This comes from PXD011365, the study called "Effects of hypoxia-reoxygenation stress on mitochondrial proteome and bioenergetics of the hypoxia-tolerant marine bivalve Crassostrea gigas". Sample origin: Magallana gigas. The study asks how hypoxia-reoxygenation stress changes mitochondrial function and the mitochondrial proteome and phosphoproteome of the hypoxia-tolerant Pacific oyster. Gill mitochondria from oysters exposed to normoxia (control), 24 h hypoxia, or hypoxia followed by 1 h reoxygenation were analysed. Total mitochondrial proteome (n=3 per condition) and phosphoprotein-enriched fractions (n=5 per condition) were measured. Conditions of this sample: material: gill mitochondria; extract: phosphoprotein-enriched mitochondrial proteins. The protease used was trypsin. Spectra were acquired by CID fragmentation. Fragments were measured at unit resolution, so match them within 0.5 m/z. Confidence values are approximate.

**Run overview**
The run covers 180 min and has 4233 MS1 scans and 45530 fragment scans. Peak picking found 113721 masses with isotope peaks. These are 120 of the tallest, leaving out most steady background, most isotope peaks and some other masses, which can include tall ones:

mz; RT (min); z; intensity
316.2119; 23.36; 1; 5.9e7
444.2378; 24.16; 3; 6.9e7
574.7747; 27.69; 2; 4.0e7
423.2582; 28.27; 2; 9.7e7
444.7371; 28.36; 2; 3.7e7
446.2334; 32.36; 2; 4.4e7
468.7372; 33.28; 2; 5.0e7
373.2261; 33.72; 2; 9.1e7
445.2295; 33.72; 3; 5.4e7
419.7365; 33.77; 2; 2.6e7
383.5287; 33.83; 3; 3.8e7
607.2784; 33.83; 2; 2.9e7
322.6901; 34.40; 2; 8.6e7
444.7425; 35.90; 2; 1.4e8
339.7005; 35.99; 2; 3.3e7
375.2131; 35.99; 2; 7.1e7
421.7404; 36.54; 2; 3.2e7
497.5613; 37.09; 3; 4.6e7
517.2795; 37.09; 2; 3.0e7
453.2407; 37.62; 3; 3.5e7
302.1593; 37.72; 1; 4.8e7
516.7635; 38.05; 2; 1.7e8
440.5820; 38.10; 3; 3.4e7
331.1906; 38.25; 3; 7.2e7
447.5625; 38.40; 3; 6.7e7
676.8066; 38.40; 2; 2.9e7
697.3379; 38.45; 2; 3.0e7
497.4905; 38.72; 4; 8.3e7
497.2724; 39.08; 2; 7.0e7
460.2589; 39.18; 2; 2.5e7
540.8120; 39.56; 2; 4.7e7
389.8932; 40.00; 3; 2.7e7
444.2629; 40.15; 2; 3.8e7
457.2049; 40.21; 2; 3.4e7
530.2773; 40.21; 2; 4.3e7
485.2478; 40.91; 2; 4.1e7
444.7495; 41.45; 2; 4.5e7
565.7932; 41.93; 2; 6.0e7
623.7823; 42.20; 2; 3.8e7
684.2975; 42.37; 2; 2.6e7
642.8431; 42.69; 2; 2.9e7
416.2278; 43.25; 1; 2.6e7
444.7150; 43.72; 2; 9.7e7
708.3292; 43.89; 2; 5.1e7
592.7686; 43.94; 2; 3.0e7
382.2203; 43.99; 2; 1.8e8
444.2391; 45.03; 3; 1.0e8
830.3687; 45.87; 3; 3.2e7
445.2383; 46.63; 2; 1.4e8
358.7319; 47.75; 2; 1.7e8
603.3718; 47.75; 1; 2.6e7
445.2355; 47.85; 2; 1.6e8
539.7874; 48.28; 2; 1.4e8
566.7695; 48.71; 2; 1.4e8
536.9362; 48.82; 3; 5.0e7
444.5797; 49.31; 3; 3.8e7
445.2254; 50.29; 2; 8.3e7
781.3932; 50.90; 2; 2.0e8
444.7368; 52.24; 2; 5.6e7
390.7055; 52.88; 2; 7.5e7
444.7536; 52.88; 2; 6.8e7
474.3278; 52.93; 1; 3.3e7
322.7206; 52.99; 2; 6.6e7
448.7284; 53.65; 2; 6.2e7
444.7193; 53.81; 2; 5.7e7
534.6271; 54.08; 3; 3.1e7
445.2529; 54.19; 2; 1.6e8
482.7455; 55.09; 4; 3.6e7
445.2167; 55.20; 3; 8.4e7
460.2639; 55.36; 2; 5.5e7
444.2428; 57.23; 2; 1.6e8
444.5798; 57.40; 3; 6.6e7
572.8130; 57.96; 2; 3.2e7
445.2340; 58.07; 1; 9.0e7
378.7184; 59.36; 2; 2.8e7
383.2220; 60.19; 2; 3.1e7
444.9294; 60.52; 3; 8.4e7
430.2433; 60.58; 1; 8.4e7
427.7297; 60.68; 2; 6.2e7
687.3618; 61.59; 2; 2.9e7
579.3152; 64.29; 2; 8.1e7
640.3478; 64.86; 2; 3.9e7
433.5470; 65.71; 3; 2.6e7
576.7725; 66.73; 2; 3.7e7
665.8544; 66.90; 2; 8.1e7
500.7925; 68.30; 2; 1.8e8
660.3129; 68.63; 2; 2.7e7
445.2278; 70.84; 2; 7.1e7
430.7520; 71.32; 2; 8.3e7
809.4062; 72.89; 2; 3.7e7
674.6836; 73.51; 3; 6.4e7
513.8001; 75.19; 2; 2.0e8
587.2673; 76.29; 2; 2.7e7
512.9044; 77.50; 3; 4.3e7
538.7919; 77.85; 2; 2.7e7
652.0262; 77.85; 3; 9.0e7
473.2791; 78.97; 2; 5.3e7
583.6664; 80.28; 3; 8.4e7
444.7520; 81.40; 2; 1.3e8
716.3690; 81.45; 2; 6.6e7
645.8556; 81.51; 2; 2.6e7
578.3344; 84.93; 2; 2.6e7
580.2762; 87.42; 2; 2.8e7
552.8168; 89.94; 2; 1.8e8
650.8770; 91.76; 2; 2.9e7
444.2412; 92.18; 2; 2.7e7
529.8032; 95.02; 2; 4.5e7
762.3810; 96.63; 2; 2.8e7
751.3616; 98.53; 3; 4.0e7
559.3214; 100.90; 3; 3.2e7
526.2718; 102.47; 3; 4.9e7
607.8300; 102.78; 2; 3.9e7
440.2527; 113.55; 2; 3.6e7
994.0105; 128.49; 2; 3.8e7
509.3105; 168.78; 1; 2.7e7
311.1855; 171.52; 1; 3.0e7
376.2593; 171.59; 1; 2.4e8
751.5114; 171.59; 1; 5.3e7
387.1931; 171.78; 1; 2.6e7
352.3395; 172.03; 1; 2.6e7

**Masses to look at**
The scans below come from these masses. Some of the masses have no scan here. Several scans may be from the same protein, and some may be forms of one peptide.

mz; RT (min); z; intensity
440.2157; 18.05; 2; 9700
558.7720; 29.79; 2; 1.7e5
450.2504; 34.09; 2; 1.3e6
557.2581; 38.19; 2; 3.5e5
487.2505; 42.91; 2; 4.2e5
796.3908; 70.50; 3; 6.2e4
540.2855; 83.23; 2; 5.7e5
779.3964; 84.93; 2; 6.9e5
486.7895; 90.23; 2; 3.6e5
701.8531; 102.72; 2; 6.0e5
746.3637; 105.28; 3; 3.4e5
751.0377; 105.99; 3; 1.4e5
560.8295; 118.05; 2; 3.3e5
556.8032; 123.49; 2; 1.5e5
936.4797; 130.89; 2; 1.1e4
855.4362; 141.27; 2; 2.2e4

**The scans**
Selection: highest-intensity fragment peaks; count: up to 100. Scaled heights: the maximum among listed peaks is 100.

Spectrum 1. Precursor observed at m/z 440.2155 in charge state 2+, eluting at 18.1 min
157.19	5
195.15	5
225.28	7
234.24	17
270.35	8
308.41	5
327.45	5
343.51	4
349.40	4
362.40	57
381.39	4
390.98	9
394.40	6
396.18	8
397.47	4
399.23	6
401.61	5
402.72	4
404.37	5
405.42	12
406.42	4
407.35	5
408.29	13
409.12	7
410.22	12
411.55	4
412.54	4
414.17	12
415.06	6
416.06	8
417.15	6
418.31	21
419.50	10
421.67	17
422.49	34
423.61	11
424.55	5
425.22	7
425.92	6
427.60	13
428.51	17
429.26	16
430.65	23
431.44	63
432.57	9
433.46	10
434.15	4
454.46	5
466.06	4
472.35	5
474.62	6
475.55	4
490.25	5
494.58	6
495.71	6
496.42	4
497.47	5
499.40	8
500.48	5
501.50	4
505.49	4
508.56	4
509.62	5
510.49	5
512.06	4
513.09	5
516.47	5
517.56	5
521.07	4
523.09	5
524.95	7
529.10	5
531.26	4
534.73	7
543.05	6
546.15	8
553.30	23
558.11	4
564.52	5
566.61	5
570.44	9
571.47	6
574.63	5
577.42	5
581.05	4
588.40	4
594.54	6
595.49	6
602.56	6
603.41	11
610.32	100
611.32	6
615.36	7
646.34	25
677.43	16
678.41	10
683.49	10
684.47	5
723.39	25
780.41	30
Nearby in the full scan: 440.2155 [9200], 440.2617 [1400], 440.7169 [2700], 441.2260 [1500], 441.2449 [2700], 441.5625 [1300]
Ranking:
  VGLGGM[Oxidation]DSK	99%
From: Delta-1-pyrroline-5-carboxylate synthase (A0A8W8IKS0, Magallana gigas)
Ions assigned: 157.19 -> b2+; 234.24 -> y2+; 362.40 -> y7++; 390.98 -> y8++; 431.44 -> parent-H2O++; 531.26 -> b6+; 553.30 -> y5+; 610.32 -> y6+; 611.32 -> y6+ isotope; 646.34 -> b7+; 723.39 -> y7+; 780.41 -> y8+

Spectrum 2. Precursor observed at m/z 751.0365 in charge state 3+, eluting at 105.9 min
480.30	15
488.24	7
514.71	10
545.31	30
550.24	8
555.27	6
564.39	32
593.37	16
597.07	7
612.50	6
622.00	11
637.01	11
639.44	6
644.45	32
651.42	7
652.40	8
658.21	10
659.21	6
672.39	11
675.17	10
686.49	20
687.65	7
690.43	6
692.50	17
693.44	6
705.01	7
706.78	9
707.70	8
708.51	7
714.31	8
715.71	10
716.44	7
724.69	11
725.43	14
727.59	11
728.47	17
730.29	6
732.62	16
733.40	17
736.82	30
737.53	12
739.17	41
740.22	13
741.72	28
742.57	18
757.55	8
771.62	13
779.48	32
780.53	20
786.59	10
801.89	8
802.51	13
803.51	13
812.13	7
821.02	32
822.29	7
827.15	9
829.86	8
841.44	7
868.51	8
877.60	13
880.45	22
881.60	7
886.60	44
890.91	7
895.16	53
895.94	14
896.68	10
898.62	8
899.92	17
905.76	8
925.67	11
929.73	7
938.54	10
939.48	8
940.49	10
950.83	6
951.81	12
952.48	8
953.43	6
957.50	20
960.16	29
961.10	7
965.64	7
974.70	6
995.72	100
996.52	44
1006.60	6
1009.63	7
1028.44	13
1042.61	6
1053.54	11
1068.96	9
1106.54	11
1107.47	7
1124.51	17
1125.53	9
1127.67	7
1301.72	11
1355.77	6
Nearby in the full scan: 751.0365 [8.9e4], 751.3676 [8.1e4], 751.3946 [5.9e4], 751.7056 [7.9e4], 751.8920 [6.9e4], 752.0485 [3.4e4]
Ranking:
  LLHTYC[Propionamide]PEVDETSVIFGEK	85%
From: Delta-1-pyrroline-5-carboxylate synthase (A0A8W8IKS0, Magallana gigas)
Ions assigned: 480.30 -> y4+; 564.39 -> b9++; 593.37 -> y5+; 612.50 -> y11++; 622.00 -> b10++; 686.49 -> b11++; 692.50 -> y6+; 693.44 -> y6+ isotope; 725.43 -> y13++; 736.82 -> b12++; 771.62 -> b13-H2O++; 779.48 -> y7+; 802.51 -> b6+; 821.02 -> b14-H2O++; 877.60 -> b15-H2O++; 880.45 -> y8+; 881.60 -> y8+ isotope; 886.60 -> b15++; 960.16 -> b16++; 1009.63 -> y9+; 1028.44 -> b8+; 1124.51 -> y10+; 1125.53 -> y10+ isotope; 1127.67 -> b9+

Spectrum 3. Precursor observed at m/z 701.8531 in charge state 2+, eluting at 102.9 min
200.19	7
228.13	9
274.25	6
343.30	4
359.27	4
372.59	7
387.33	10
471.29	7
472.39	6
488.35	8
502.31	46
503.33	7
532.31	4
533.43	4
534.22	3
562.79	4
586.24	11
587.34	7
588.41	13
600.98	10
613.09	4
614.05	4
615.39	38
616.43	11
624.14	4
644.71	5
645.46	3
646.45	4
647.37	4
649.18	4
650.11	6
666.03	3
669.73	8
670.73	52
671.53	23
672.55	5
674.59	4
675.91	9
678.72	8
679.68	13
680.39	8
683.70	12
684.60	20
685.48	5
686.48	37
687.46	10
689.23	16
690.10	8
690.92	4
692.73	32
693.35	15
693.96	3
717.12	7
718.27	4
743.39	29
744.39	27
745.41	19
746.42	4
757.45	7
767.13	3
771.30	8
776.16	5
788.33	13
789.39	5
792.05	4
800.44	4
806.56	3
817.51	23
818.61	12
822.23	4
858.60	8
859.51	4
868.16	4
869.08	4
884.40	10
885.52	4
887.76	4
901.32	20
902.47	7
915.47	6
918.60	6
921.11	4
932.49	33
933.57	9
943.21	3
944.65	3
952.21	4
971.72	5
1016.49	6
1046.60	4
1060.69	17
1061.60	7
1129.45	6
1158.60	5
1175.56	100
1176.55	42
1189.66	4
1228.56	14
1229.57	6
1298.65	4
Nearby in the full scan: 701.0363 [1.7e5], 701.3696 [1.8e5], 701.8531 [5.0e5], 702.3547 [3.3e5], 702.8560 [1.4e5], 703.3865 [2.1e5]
Ranking:
  NIDQDMALDIVR	99%
From: Delta-1-pyrroline-5-carboxylate synthase (A0A8W8IKS0, Magallana gigas)
Ions assigned: 200.19 -> a2+; 228.13 -> b2+; 274.25 -> y2+; 343.30 -> b3+; 387.33 -> y3+; 471.29 -> b4+; 502.31 -> y4+; 503.33 -> y4+ isotope; 586.24 -> b5+; 588.41 -> y10++; 615.39 -> y5+; 616.43 -> y5+ isotope; 686.48 -> y6+; 687.46 -> y6+ isotope; 692.73 -> parent-H2O++; 771.30 -> b7-NH3+; 788.33 -> b7+; 789.39 -> b7+ isotope; 800.44 -> y7-NH3+; 817.51 -> y7+; 818.61 -> y7+ isotope; 884.40 -> b8-NH3+; 885.52 -> b8-NH3+ isotope; 901.32 -> b8+; 902.47 -> b8+ isotope; 915.47 -> y8-NH3+; 932.49 -> y8+; 933.57 -> y8+ isotope; 1016.49 -> b9+; 1060.69 -> y9+; 1061.60 -> y9+ isotope; 1129.45 -> b10+; 1158.60 -> y10-NH3+; 1175.56 -> y10+; 1176.55 -> y10+ isotope; 1228.56 -> b11+; 1229.57 -> b11+ isotope

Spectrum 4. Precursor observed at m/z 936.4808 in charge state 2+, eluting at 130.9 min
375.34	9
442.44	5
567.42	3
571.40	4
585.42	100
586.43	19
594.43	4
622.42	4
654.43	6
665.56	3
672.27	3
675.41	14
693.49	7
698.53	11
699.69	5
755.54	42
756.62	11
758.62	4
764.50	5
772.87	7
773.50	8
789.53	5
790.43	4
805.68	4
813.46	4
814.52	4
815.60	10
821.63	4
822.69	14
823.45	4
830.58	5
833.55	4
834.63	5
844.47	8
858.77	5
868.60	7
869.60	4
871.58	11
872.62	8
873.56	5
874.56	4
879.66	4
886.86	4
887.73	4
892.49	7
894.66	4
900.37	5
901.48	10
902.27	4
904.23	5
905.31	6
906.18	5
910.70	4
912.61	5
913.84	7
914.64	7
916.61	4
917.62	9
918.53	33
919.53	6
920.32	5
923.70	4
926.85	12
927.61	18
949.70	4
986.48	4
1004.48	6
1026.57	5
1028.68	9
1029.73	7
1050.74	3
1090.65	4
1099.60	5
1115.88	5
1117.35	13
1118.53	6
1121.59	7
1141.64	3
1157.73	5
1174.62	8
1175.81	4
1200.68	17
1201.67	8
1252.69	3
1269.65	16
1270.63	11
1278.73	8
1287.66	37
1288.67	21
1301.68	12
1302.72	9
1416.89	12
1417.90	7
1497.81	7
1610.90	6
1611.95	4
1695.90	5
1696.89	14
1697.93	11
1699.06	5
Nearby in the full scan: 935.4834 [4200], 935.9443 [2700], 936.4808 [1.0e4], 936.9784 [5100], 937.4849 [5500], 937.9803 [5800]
Ranking:
  IDVQDTGDC[Carbamidomethyl]LGLPILSR	99%
From: Peptidoglycan recognition protein (CGI_10009905, K1RK66, Magallana gigas)
Ions assigned: 375.34 -> y3+; 567.42 -> y5-H2O+; 571.40 -> b5+; 585.42 -> y5+; 586.43 -> y5+ isotope; 654.43 -> b6-H2O+; 698.53 -> y6+; 699.69 -> y6+ isotope; 755.54 -> y7+; 756.62 -> y7+ isotope; 822.69 -> y15++; 844.47 -> b8+; 868.60 -> y8+; 869.60 -> y8+ isotope; 927.61 -> parent-H2O++; 986.48 -> b9-H2O+; 1004.48 -> b9+; 1028.68 -> y9+; 1029.73 -> y9+ isotope; 1099.60 -> b10-H2O+; 1174.62 -> b11+; 1175.81 -> b11+ isotope; 1200.68 -> y11+; 1201.67 -> y11+ isotope; 1269.65 -> b12-H2O+; 1287.66 -> b12+; 1288.67 -> b12+ isotope; 1301.68 -> y12+; 1302.72 -> y12+ isotope; 1416.89 -> y13+; 1417.90 -> y13+ isotope; 1497.81 -> b14+; 1610.90 -> b15+; 1611.95 -> b15+ isotope; 1697.93 -> b16+; 1699.06 -> b16+ isotope

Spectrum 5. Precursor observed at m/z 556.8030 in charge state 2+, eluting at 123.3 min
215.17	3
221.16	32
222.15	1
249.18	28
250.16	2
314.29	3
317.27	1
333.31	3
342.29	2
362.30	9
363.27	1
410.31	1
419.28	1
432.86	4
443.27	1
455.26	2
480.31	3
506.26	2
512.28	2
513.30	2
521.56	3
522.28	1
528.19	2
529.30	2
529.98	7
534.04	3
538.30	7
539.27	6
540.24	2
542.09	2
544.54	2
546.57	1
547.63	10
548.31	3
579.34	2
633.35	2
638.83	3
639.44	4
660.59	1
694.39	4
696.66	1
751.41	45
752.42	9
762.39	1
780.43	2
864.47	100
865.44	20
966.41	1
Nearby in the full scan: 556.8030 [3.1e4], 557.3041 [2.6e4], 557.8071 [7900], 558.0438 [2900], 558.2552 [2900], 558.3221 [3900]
Ranking:
  TFLGDVFSVK	99%
From: Hemoglobinase (A0A8W8HZE0, Magallana gigas) (or a close relative)
Ions assigned: 221.16 -> a2+; 249.18 -> b2+; 333.31 -> y3+; 362.30 -> b3+; 363.27 -> b3+ isotope; 432.86 -> y8++; 480.31 -> y4+; 547.63 -> parent-H2O++; 579.34 -> y5+; 633.35 -> b6+; 694.39 -> y6+; 751.41 -> y7+; 752.42 -> y7+ isotope; 780.43 -> b7+; 864.47 -> y8+; 865.44 -> y8+ isotope

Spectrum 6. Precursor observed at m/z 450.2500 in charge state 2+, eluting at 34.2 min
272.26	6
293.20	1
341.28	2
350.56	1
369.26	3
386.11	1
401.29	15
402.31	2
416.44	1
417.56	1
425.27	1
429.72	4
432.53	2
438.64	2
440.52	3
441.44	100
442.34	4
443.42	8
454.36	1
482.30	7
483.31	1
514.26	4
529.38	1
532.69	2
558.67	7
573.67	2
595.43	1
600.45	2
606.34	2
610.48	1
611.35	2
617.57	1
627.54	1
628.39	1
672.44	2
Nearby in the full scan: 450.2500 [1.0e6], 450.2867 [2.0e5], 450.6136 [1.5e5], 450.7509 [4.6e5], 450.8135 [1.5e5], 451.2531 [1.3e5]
Ranking:
  QGSLIEPR	99%
From: Delta-1-pyrroline-5-carboxylate synthase (A0A8W8IKS0, Magallana gigas)
Ions assigned: 272.26 -> y2+; 369.26 -> b4-NH3+; 401.29 -> y3+; 402.31 -> y3+ isotope; 441.44 -> parent-H2O++; 482.30 -> b5-NH3+; 483.31 -> b5-NH3+ isotope; 514.26 -> y4+; 600.45 -> a6+; 611.35 -> b6-NH3+

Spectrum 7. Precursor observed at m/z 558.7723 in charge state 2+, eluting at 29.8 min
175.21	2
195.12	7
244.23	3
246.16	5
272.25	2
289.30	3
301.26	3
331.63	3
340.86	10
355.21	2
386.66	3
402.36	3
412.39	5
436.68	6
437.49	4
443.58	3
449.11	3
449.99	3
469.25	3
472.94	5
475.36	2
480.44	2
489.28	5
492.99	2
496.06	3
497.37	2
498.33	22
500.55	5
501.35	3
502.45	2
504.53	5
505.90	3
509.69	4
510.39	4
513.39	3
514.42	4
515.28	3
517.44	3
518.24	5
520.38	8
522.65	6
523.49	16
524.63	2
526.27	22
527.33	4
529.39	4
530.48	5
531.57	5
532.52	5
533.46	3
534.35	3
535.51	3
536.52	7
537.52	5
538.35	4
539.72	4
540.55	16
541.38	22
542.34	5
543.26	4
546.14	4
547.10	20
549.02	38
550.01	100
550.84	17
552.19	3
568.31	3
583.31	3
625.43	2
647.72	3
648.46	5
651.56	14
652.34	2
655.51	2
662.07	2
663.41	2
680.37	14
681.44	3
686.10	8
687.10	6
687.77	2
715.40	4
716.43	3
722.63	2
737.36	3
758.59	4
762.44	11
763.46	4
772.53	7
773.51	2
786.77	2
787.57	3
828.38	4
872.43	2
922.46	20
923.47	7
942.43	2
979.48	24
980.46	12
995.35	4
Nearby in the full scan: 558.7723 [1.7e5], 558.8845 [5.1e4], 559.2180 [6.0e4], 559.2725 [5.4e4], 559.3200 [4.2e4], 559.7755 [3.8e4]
Ranking:
  HGC[Carbamidomethyl]NVFINR	99%
From: T-complex protein 1 subunit beta (A0A8W8JI02, Magallana gigas)
Ions assigned: 175.21 -> y1+; 195.12 -> b2+; 355.21 -> b3+; 469.25 -> b4+; 550.01 -> parent-H2O++; 568.31 -> b5+; 648.46 -> y5+; 715.40 -> b6+; 762.44 -> y6+; 763.46 -> y6+ isotope; 828.38 -> b7+; 922.46 -> y7+; 923.47 -> y7+ isotope; 942.43 -> b8+; 979.48 -> y8+; 980.46 -> y8+ isotope

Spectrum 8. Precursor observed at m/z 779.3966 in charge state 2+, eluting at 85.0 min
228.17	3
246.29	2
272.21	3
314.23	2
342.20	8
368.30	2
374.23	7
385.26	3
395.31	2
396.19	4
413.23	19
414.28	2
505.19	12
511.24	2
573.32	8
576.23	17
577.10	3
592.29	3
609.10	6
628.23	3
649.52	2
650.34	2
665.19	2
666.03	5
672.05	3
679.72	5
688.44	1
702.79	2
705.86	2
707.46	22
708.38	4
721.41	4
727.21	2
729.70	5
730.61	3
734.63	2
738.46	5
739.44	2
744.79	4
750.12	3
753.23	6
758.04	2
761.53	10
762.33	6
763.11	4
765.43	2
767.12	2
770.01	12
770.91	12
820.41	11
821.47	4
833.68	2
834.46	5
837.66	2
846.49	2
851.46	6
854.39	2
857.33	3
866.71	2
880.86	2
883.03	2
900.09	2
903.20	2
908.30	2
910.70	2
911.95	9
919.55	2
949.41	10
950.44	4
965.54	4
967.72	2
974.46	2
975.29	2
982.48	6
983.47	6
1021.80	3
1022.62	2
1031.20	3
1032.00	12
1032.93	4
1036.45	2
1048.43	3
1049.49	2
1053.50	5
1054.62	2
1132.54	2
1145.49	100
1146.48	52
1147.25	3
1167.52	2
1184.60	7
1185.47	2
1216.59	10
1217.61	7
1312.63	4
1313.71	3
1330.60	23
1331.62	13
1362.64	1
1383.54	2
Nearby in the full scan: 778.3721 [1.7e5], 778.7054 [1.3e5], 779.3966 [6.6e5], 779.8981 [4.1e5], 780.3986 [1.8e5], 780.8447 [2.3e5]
Ranking:
  VQNAPVELMAMQAR	99%
From: Delta-1-pyrroline-5-carboxylate synthase (A0A8W8IKS0, Magallana gigas)
Ions assigned: 314.23 -> a3+; 342.20 -> b3+; 374.23 -> y3+; 385.26 -> a4+; 396.19 -> b4-NH3+; 413.23 -> b4+; 414.28 -> b4+ isotope; 505.19 -> y4+; 573.32 -> y10++; 576.23 -> y5+; 577.10 -> y5+ isotope; 592.29 -> b6-NH3+; 707.46 -> y6+; 708.38 -> y6+ isotope; 738.46 -> b7+; 739.44 -> b7+ isotope; 820.41 -> y7+; 821.47 -> y7+ isotope; 834.46 -> b8-NH3+; 851.46 -> b8+; 949.41 -> y8+; 950.44 -> y8+ isotope; 965.54 -> b9-NH3+; 982.48 -> b9+; 1048.43 -> y9+; 1049.49 -> y9+ isotope; 1053.50 -> b10+; 1054.62 -> b10+ isotope; 1145.49 -> y10+; 1146.48 -> y10+ isotope; 1184.60 -> b11+; 1185.47 -> b11+ isotope; 1216.59 -> y11+; 1217.61 -> y11+ isotope; 1330.60 -> y12+; 1331.62 -> y12+ isotope; 1383.54 -> b13+

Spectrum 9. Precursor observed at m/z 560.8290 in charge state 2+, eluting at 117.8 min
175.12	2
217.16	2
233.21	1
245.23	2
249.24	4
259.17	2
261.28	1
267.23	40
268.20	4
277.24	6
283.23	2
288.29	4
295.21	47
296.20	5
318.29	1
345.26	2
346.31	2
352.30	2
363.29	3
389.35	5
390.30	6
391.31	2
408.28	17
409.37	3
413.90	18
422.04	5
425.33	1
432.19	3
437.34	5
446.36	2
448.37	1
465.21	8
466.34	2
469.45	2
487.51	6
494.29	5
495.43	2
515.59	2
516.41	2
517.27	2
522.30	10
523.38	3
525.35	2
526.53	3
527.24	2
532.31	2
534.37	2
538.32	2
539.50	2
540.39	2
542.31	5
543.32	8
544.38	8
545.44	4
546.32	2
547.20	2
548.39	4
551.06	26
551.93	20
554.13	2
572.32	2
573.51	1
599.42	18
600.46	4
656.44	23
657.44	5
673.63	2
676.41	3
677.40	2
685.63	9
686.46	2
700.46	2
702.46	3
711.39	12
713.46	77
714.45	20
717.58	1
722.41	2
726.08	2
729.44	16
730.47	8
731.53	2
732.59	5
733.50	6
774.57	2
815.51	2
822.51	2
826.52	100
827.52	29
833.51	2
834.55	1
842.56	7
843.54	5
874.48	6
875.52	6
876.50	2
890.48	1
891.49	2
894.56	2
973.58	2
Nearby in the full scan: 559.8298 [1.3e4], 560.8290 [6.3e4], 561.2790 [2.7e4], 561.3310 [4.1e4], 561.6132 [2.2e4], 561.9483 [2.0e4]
Ranking:
  FFLGGPLTLR	99%
From: Bacterial surface antigen (D15) domain-containing protein (A0A8W8MW13, Magallana gigas)
Ions assigned: 175.12 -> y1+; 267.23 -> a2+; 277.24 -> b2-H2O+; 288.29 -> y2+; 295.21 -> b2+; 389.35 -> y3+; 390.30 -> b3-H2O+; 391.31 -> b3-H2O+ isotope; 408.28 -> b3+; 409.37 -> b3+ isotope; 413.90 -> y8++; 437.34 -> a4+; 465.21 -> b4+; 466.34 -> b4+ isotope; 494.29 -> a5+; 522.30 -> b5+; 523.38 -> b5+ isotope; 599.42 -> y5+; 600.46 -> y5+ isotope; 656.44 -> y6+; 657.44 -> y6+ isotope; 713.46 -> y7+; 826.52 -> y8+; 827.52 -> y8+ isotope; 973.58 -> y9+

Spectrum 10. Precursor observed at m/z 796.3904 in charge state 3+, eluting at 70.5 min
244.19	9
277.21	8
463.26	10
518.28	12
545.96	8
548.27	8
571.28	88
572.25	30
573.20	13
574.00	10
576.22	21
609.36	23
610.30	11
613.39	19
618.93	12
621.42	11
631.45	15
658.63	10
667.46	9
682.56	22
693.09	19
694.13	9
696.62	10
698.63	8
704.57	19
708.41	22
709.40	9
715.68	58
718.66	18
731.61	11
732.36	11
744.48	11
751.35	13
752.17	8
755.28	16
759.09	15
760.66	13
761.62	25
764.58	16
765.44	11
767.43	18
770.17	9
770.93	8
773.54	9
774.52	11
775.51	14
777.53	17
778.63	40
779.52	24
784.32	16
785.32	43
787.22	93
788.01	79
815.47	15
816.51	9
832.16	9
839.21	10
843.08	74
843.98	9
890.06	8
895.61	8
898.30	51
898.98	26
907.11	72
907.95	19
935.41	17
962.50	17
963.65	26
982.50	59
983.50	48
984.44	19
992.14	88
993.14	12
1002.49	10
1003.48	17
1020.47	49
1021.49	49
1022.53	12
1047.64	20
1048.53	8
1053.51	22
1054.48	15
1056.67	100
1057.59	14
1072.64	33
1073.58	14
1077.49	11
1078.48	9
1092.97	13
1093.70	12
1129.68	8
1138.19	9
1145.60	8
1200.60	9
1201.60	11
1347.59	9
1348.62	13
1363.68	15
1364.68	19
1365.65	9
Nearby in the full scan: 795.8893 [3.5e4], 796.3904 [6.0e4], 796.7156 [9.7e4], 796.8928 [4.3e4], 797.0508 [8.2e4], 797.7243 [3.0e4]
Ranking: not identified

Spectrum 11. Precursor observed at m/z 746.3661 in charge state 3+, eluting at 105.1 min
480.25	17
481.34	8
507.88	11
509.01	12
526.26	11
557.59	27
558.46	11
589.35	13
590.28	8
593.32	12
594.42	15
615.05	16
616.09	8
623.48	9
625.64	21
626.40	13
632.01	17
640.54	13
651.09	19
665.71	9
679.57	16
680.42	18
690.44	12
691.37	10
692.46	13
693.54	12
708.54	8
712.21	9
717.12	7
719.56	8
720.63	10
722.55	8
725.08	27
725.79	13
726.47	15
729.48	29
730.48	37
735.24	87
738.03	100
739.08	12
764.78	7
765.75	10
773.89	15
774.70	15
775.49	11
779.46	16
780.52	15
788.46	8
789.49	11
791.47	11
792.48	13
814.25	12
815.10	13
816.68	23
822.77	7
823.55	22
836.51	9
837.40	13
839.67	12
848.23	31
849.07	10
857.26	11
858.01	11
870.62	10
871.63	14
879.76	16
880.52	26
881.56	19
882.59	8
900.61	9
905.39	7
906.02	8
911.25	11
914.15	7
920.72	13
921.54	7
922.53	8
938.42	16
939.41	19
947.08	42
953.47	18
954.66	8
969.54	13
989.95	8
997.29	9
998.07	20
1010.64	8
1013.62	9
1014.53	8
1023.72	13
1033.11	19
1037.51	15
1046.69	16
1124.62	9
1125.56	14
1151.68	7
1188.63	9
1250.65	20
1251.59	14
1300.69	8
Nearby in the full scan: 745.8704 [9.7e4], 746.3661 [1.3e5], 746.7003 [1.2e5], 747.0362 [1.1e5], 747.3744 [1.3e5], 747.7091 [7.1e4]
Relative to scan 2, the neutral mass is about 14.01 Da lighter. Recurring here: scan 2's y4+, y5+, y6+, y7+, y8+ and y10+. Shifted by that mass, divided by the ion's charge: that scan's b6+ to 788.46, b9++ to 557.59, b10++ to 615.05, b11++ to 679.57, b15++ to 879.76.
Ranking:
  LLHTYC[Carbamidomethyl]PEVDETSVIFGEK	99%
From: Delta-1-pyrroline-5-carboxylate synthase (A0A8W8IKS0, Magallana gigas)
Ions assigned: 480.25 -> y4+; 507.88 -> b8++; 557.59 -> b9++; 593.32 -> y5+; 615.05 -> b10++; 679.57 -> b11++; 692.46 -> y6+; 779.46 -> y7+; 788.46 -> b6+; 822.77 -> b14++; 879.76 -> b15++; 880.52 -> y8+; 1124.62 -> y10+

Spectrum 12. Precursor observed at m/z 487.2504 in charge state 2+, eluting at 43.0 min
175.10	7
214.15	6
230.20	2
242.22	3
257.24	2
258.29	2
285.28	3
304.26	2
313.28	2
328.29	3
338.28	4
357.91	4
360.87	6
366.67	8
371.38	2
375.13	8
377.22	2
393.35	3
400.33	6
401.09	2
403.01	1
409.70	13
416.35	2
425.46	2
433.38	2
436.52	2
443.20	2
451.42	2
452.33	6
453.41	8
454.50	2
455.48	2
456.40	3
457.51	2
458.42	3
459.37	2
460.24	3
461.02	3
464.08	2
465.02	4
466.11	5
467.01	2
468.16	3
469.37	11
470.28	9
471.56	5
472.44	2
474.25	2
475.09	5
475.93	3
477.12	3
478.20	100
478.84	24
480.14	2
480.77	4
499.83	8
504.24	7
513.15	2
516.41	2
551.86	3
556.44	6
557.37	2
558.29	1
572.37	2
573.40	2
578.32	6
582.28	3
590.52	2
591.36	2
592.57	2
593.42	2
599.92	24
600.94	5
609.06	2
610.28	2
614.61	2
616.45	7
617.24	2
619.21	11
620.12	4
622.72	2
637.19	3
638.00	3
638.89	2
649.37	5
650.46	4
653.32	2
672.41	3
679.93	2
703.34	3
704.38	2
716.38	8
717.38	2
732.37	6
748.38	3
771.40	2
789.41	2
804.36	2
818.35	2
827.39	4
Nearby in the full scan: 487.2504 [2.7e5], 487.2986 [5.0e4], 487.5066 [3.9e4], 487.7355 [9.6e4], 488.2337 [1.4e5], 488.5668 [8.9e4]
Ranking:
  QILDEAER	99%
From: T-complex protein 1 subunit beta (A0A8W8JI02, Magallana gigas)
Ions assigned: 175.10 -> y1+; 214.15 -> a2+; 242.22 -> b2+; 338.28 -> b3-NH3+; 375.13 -> y3+; 452.33 -> b4-H2O+; 470.28 -> b4+; 478.20 -> parent-H2O++; 504.24 -> y4+; 582.28 -> b5-NH3+; 619.21 -> y5+; 620.12 -> y5+ isotope; 732.37 -> y6+; 827.39 -> y7-H2O+

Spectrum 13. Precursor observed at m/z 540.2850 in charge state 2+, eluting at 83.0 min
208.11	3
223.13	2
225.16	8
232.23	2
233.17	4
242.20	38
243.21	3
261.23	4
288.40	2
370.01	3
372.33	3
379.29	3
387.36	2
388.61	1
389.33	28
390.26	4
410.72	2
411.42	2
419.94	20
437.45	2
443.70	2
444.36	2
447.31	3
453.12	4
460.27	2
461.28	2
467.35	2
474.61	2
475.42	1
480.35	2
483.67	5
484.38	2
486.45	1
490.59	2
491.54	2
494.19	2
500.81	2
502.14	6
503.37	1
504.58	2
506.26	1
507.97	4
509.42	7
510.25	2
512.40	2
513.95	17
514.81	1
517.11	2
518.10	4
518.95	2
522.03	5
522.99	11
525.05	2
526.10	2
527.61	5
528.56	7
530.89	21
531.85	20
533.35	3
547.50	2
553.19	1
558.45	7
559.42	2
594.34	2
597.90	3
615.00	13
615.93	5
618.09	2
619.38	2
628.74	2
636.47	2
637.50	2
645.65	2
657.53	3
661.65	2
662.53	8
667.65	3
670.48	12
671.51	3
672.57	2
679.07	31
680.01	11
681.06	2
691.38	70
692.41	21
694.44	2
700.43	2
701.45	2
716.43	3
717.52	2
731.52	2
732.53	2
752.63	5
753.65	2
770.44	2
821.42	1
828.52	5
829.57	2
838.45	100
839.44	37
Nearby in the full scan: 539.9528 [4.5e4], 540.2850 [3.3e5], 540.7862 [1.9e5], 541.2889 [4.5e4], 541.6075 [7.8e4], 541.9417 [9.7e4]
Ranking:
  LQFPNTFGR	99%
From: Bacterial surface antigen (D15) domain-containing protein (A0A8W8MW13, Magallana gigas)
Ions assigned: 225.16 -> b2-NH3+; 242.20 -> b2+; 372.33 -> b3-NH3+; 379.29 -> y3+; 389.33 -> b3+; 390.26 -> b3+ isotope; 419.94 -> y7++; 480.35 -> y4+; 594.34 -> y5+; 691.38 -> y6+; 692.41 -> y6+ isotope; 838.45 -> y7+; 839.44 -> y7+ isotope

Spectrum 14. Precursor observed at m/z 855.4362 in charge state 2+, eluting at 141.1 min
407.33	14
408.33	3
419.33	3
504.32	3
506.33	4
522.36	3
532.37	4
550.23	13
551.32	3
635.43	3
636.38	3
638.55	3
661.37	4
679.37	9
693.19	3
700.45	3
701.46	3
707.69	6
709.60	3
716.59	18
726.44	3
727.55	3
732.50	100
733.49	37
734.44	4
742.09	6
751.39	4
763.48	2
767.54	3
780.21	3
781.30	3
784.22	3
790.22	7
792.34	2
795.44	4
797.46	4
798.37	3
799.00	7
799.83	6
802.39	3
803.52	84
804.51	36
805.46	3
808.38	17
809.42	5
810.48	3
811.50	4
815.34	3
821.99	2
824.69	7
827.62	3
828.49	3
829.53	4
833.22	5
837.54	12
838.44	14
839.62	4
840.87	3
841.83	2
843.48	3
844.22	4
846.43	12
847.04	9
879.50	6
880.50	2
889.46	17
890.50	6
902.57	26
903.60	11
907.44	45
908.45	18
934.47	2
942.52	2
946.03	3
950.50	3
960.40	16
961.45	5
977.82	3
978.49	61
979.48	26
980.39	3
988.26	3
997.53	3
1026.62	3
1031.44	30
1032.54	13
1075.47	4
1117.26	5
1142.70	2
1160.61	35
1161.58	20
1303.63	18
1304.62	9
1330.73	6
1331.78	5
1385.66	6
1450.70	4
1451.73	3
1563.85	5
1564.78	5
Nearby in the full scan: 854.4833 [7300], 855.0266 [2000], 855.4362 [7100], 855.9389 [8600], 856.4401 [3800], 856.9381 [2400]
Ranking:
  DYTGLEEVAPEVFLK	99%
From: Hemoglobinase (A0A8W8HZE0, Magallana gigas) (or a close relative)
Ions assigned: 407.33 -> y3+; 408.33 -> y3+ isotope; 506.33 -> y4+; 522.36 -> a5+; 532.37 -> b5-H2O+; 550.23 -> b5+; 551.32 -> b5+ isotope; 635.43 -> y5+; 661.37 -> b6-H2O+; 679.37 -> b6+; 716.59 -> y13++; 732.50 -> y6+; 733.49 -> y6+ isotope; 803.52 -> y7+; 804.51 -> y7+ isotope; 808.38 -> b7+; 809.42 -> b7+ isotope; 846.43 -> parent-H2O++; 889.46 -> b8-H2O+; 890.50 -> b8-H2O+ isotope; 902.57 -> y8+; 903.60 -> y8+ isotope; 907.44 -> b8+; 908.45 -> b8+ isotope; 950.50 -> a9+; 960.40 -> b9-H2O+; 961.45 -> b9-H2O+ isotope; 978.49 -> b9+; 979.48 -> b9+ isotope; 1031.44 -> y9+; 1032.54 -> y9+ isotope; 1075.47 -> b10+; 1142.70 -> y10-H2O+; 1160.61 -> y10+; 1161.58 -> y10+ isotope; 1303.63 -> b12+; 1304.62 -> b12+ isotope; 1330.73 -> y12+; 1331.78 -> y12+ isotope; 1450.70 -> b13+; 1451.73 -> b13+ isotope; 1563.85 -> b14+; 1564.78 -> b14+ isotope

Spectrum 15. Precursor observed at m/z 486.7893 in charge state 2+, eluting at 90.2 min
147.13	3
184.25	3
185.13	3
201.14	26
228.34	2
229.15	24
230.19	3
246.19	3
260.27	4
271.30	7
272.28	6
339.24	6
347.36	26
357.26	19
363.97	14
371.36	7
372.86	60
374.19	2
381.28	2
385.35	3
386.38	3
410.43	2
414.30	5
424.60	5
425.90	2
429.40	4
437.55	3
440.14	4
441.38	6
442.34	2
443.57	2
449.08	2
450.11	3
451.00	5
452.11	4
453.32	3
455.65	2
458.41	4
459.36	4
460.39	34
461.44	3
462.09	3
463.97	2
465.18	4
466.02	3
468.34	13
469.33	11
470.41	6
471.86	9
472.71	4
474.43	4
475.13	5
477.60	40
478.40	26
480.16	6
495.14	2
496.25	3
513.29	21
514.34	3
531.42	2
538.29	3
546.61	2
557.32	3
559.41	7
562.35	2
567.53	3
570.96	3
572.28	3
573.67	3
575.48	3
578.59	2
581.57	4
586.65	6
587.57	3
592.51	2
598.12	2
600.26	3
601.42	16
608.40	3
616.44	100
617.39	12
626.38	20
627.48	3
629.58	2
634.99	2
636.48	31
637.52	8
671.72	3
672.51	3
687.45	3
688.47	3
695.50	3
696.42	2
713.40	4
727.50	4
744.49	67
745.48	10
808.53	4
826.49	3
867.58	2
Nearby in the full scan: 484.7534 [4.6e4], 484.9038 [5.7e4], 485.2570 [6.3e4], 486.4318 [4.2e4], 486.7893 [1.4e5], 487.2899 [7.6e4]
Ranking:
  DLQGVISLK	99%
From: Delta-1-pyrroline-5-carboxylate synthase (A0A8W8IKS0, Magallana gigas)
Ions assigned: 147.13 -> y1+; 201.14 -> a2+; 229.15 -> b2+; 260.27 -> y2+; 339.24 -> b3-H2O+; 347.36 -> y3+; 357.26 -> b3+; 363.97 -> y7-H2O++; 372.86 -> y7++; 414.30 -> b4+; 460.39 -> y4+; 461.44 -> y4+ isotope; 477.60 -> parent-H2O++; 496.25 -> b5-NH3+; 513.29 -> b5+; 514.34 -> b5+ isotope; 559.41 -> y5+; 608.40 -> b6-H2O+; 616.44 -> y6+; 617.39 -> y6+ isotope; 626.38 -> b6+; 627.48 -> b6+ isotope; 695.50 -> b7-H2O+; 713.40 -> b7+; 727.50 -> y7-NH3+; 744.49 -> y7+; 745.48 -> y7+ isotope; 808.53 -> b8-H2O+; 826.49 -> b8+

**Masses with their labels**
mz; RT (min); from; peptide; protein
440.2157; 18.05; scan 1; VGLGGM[Oxidation]DSK; Delta-1-pyrroline-5-carboxylate synthase (A0A8W8IKS0)
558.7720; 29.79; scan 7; HGC[Carbamidomethyl]NVFINR; T-complex protein 1 subunit beta (A0A8W8JI02)
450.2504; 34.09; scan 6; QGSLIEPR; Delta-1-pyrroline-5-carboxylate synthase (A0A8W8IKS0)
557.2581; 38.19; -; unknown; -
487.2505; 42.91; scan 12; QILDEAER; T-complex protein 1 subunit beta (A0A8W8JI02)
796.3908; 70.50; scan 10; unknown; -
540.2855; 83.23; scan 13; LQFPNTFGR; Bacterial surface antigen (D15) domain-containing protein (A0A8W8MW13)
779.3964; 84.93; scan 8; VQNAPVELMAMQAR; Delta-1-pyrroline-5-carboxylate synthase (A0A8W8IKS0)
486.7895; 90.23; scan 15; DLQGVISLK; Delta-1-pyrroline-5-carboxylate synthase (A0A8W8IKS0)
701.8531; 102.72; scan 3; NIDQDMALDIVR; Delta-1-pyrroline-5-carboxylate synthase (A0A8W8IKS0)
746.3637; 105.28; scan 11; LLHTYC[Carbamidomethyl]PEVDETSVIFGEK; Delta-1-pyrroline-5-carboxylate synthase (A0A8W8IKS0)
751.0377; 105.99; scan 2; LLHTYC[Propionamide]PEVDETSVIFGEK; Delta-1-pyrroline-5-carboxylate synthase (A0A8W8IKS0)
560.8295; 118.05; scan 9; FFLGGPLTLR; Bacterial surface antigen (D15) domain-containing protein (A0A8W8MW13)
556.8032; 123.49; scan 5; TFLGDVFSVK; Hemoglobinase (A0A8W8HZE0) (or a close relative)
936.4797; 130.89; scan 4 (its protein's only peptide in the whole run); IDVQDTGDC[Carbamidomethyl]LGLPILSR; Peptidoglycan recognition protein (K1RK66) (rests on one peptide)
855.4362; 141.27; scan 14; DYTGLEEVAPEVFLK; Hemoglobinase (A0A8W8HZE0) (or a close relative)

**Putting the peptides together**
- Scans 1, 2, 3, 6, 8, 11 and 15: 6 peptides of Delta-1-pyrroline-5-carboxylate synthase (A0A8W8IKS0, Magallana gigas). These scans cover residues 160-167, 242-250, 289-307, 310-318, 361-374 and 595-606 of its 808 residues.
- Scans 5 and 14: 2 peptides of Hemoglobinase (A0A8W8HZE0, Magallana gigas). These scans cover residues 122-136 and 249-258 of its 454 residues.
- Scans 7 and 12: 2 peptides of T-complex protein 1 subunit beta (A0A8W8JI02, Magallana gigas). These scans cover residues 280-288 and 376-383 of its 530 residues.
- Scans 9 and 13: 2 peptides of Bacterial surface antigen (D15) domain-containing protein (A0A8W8MW13, Magallana gigas). These scans cover residues 119-127 and 310-319 of its 442 residues.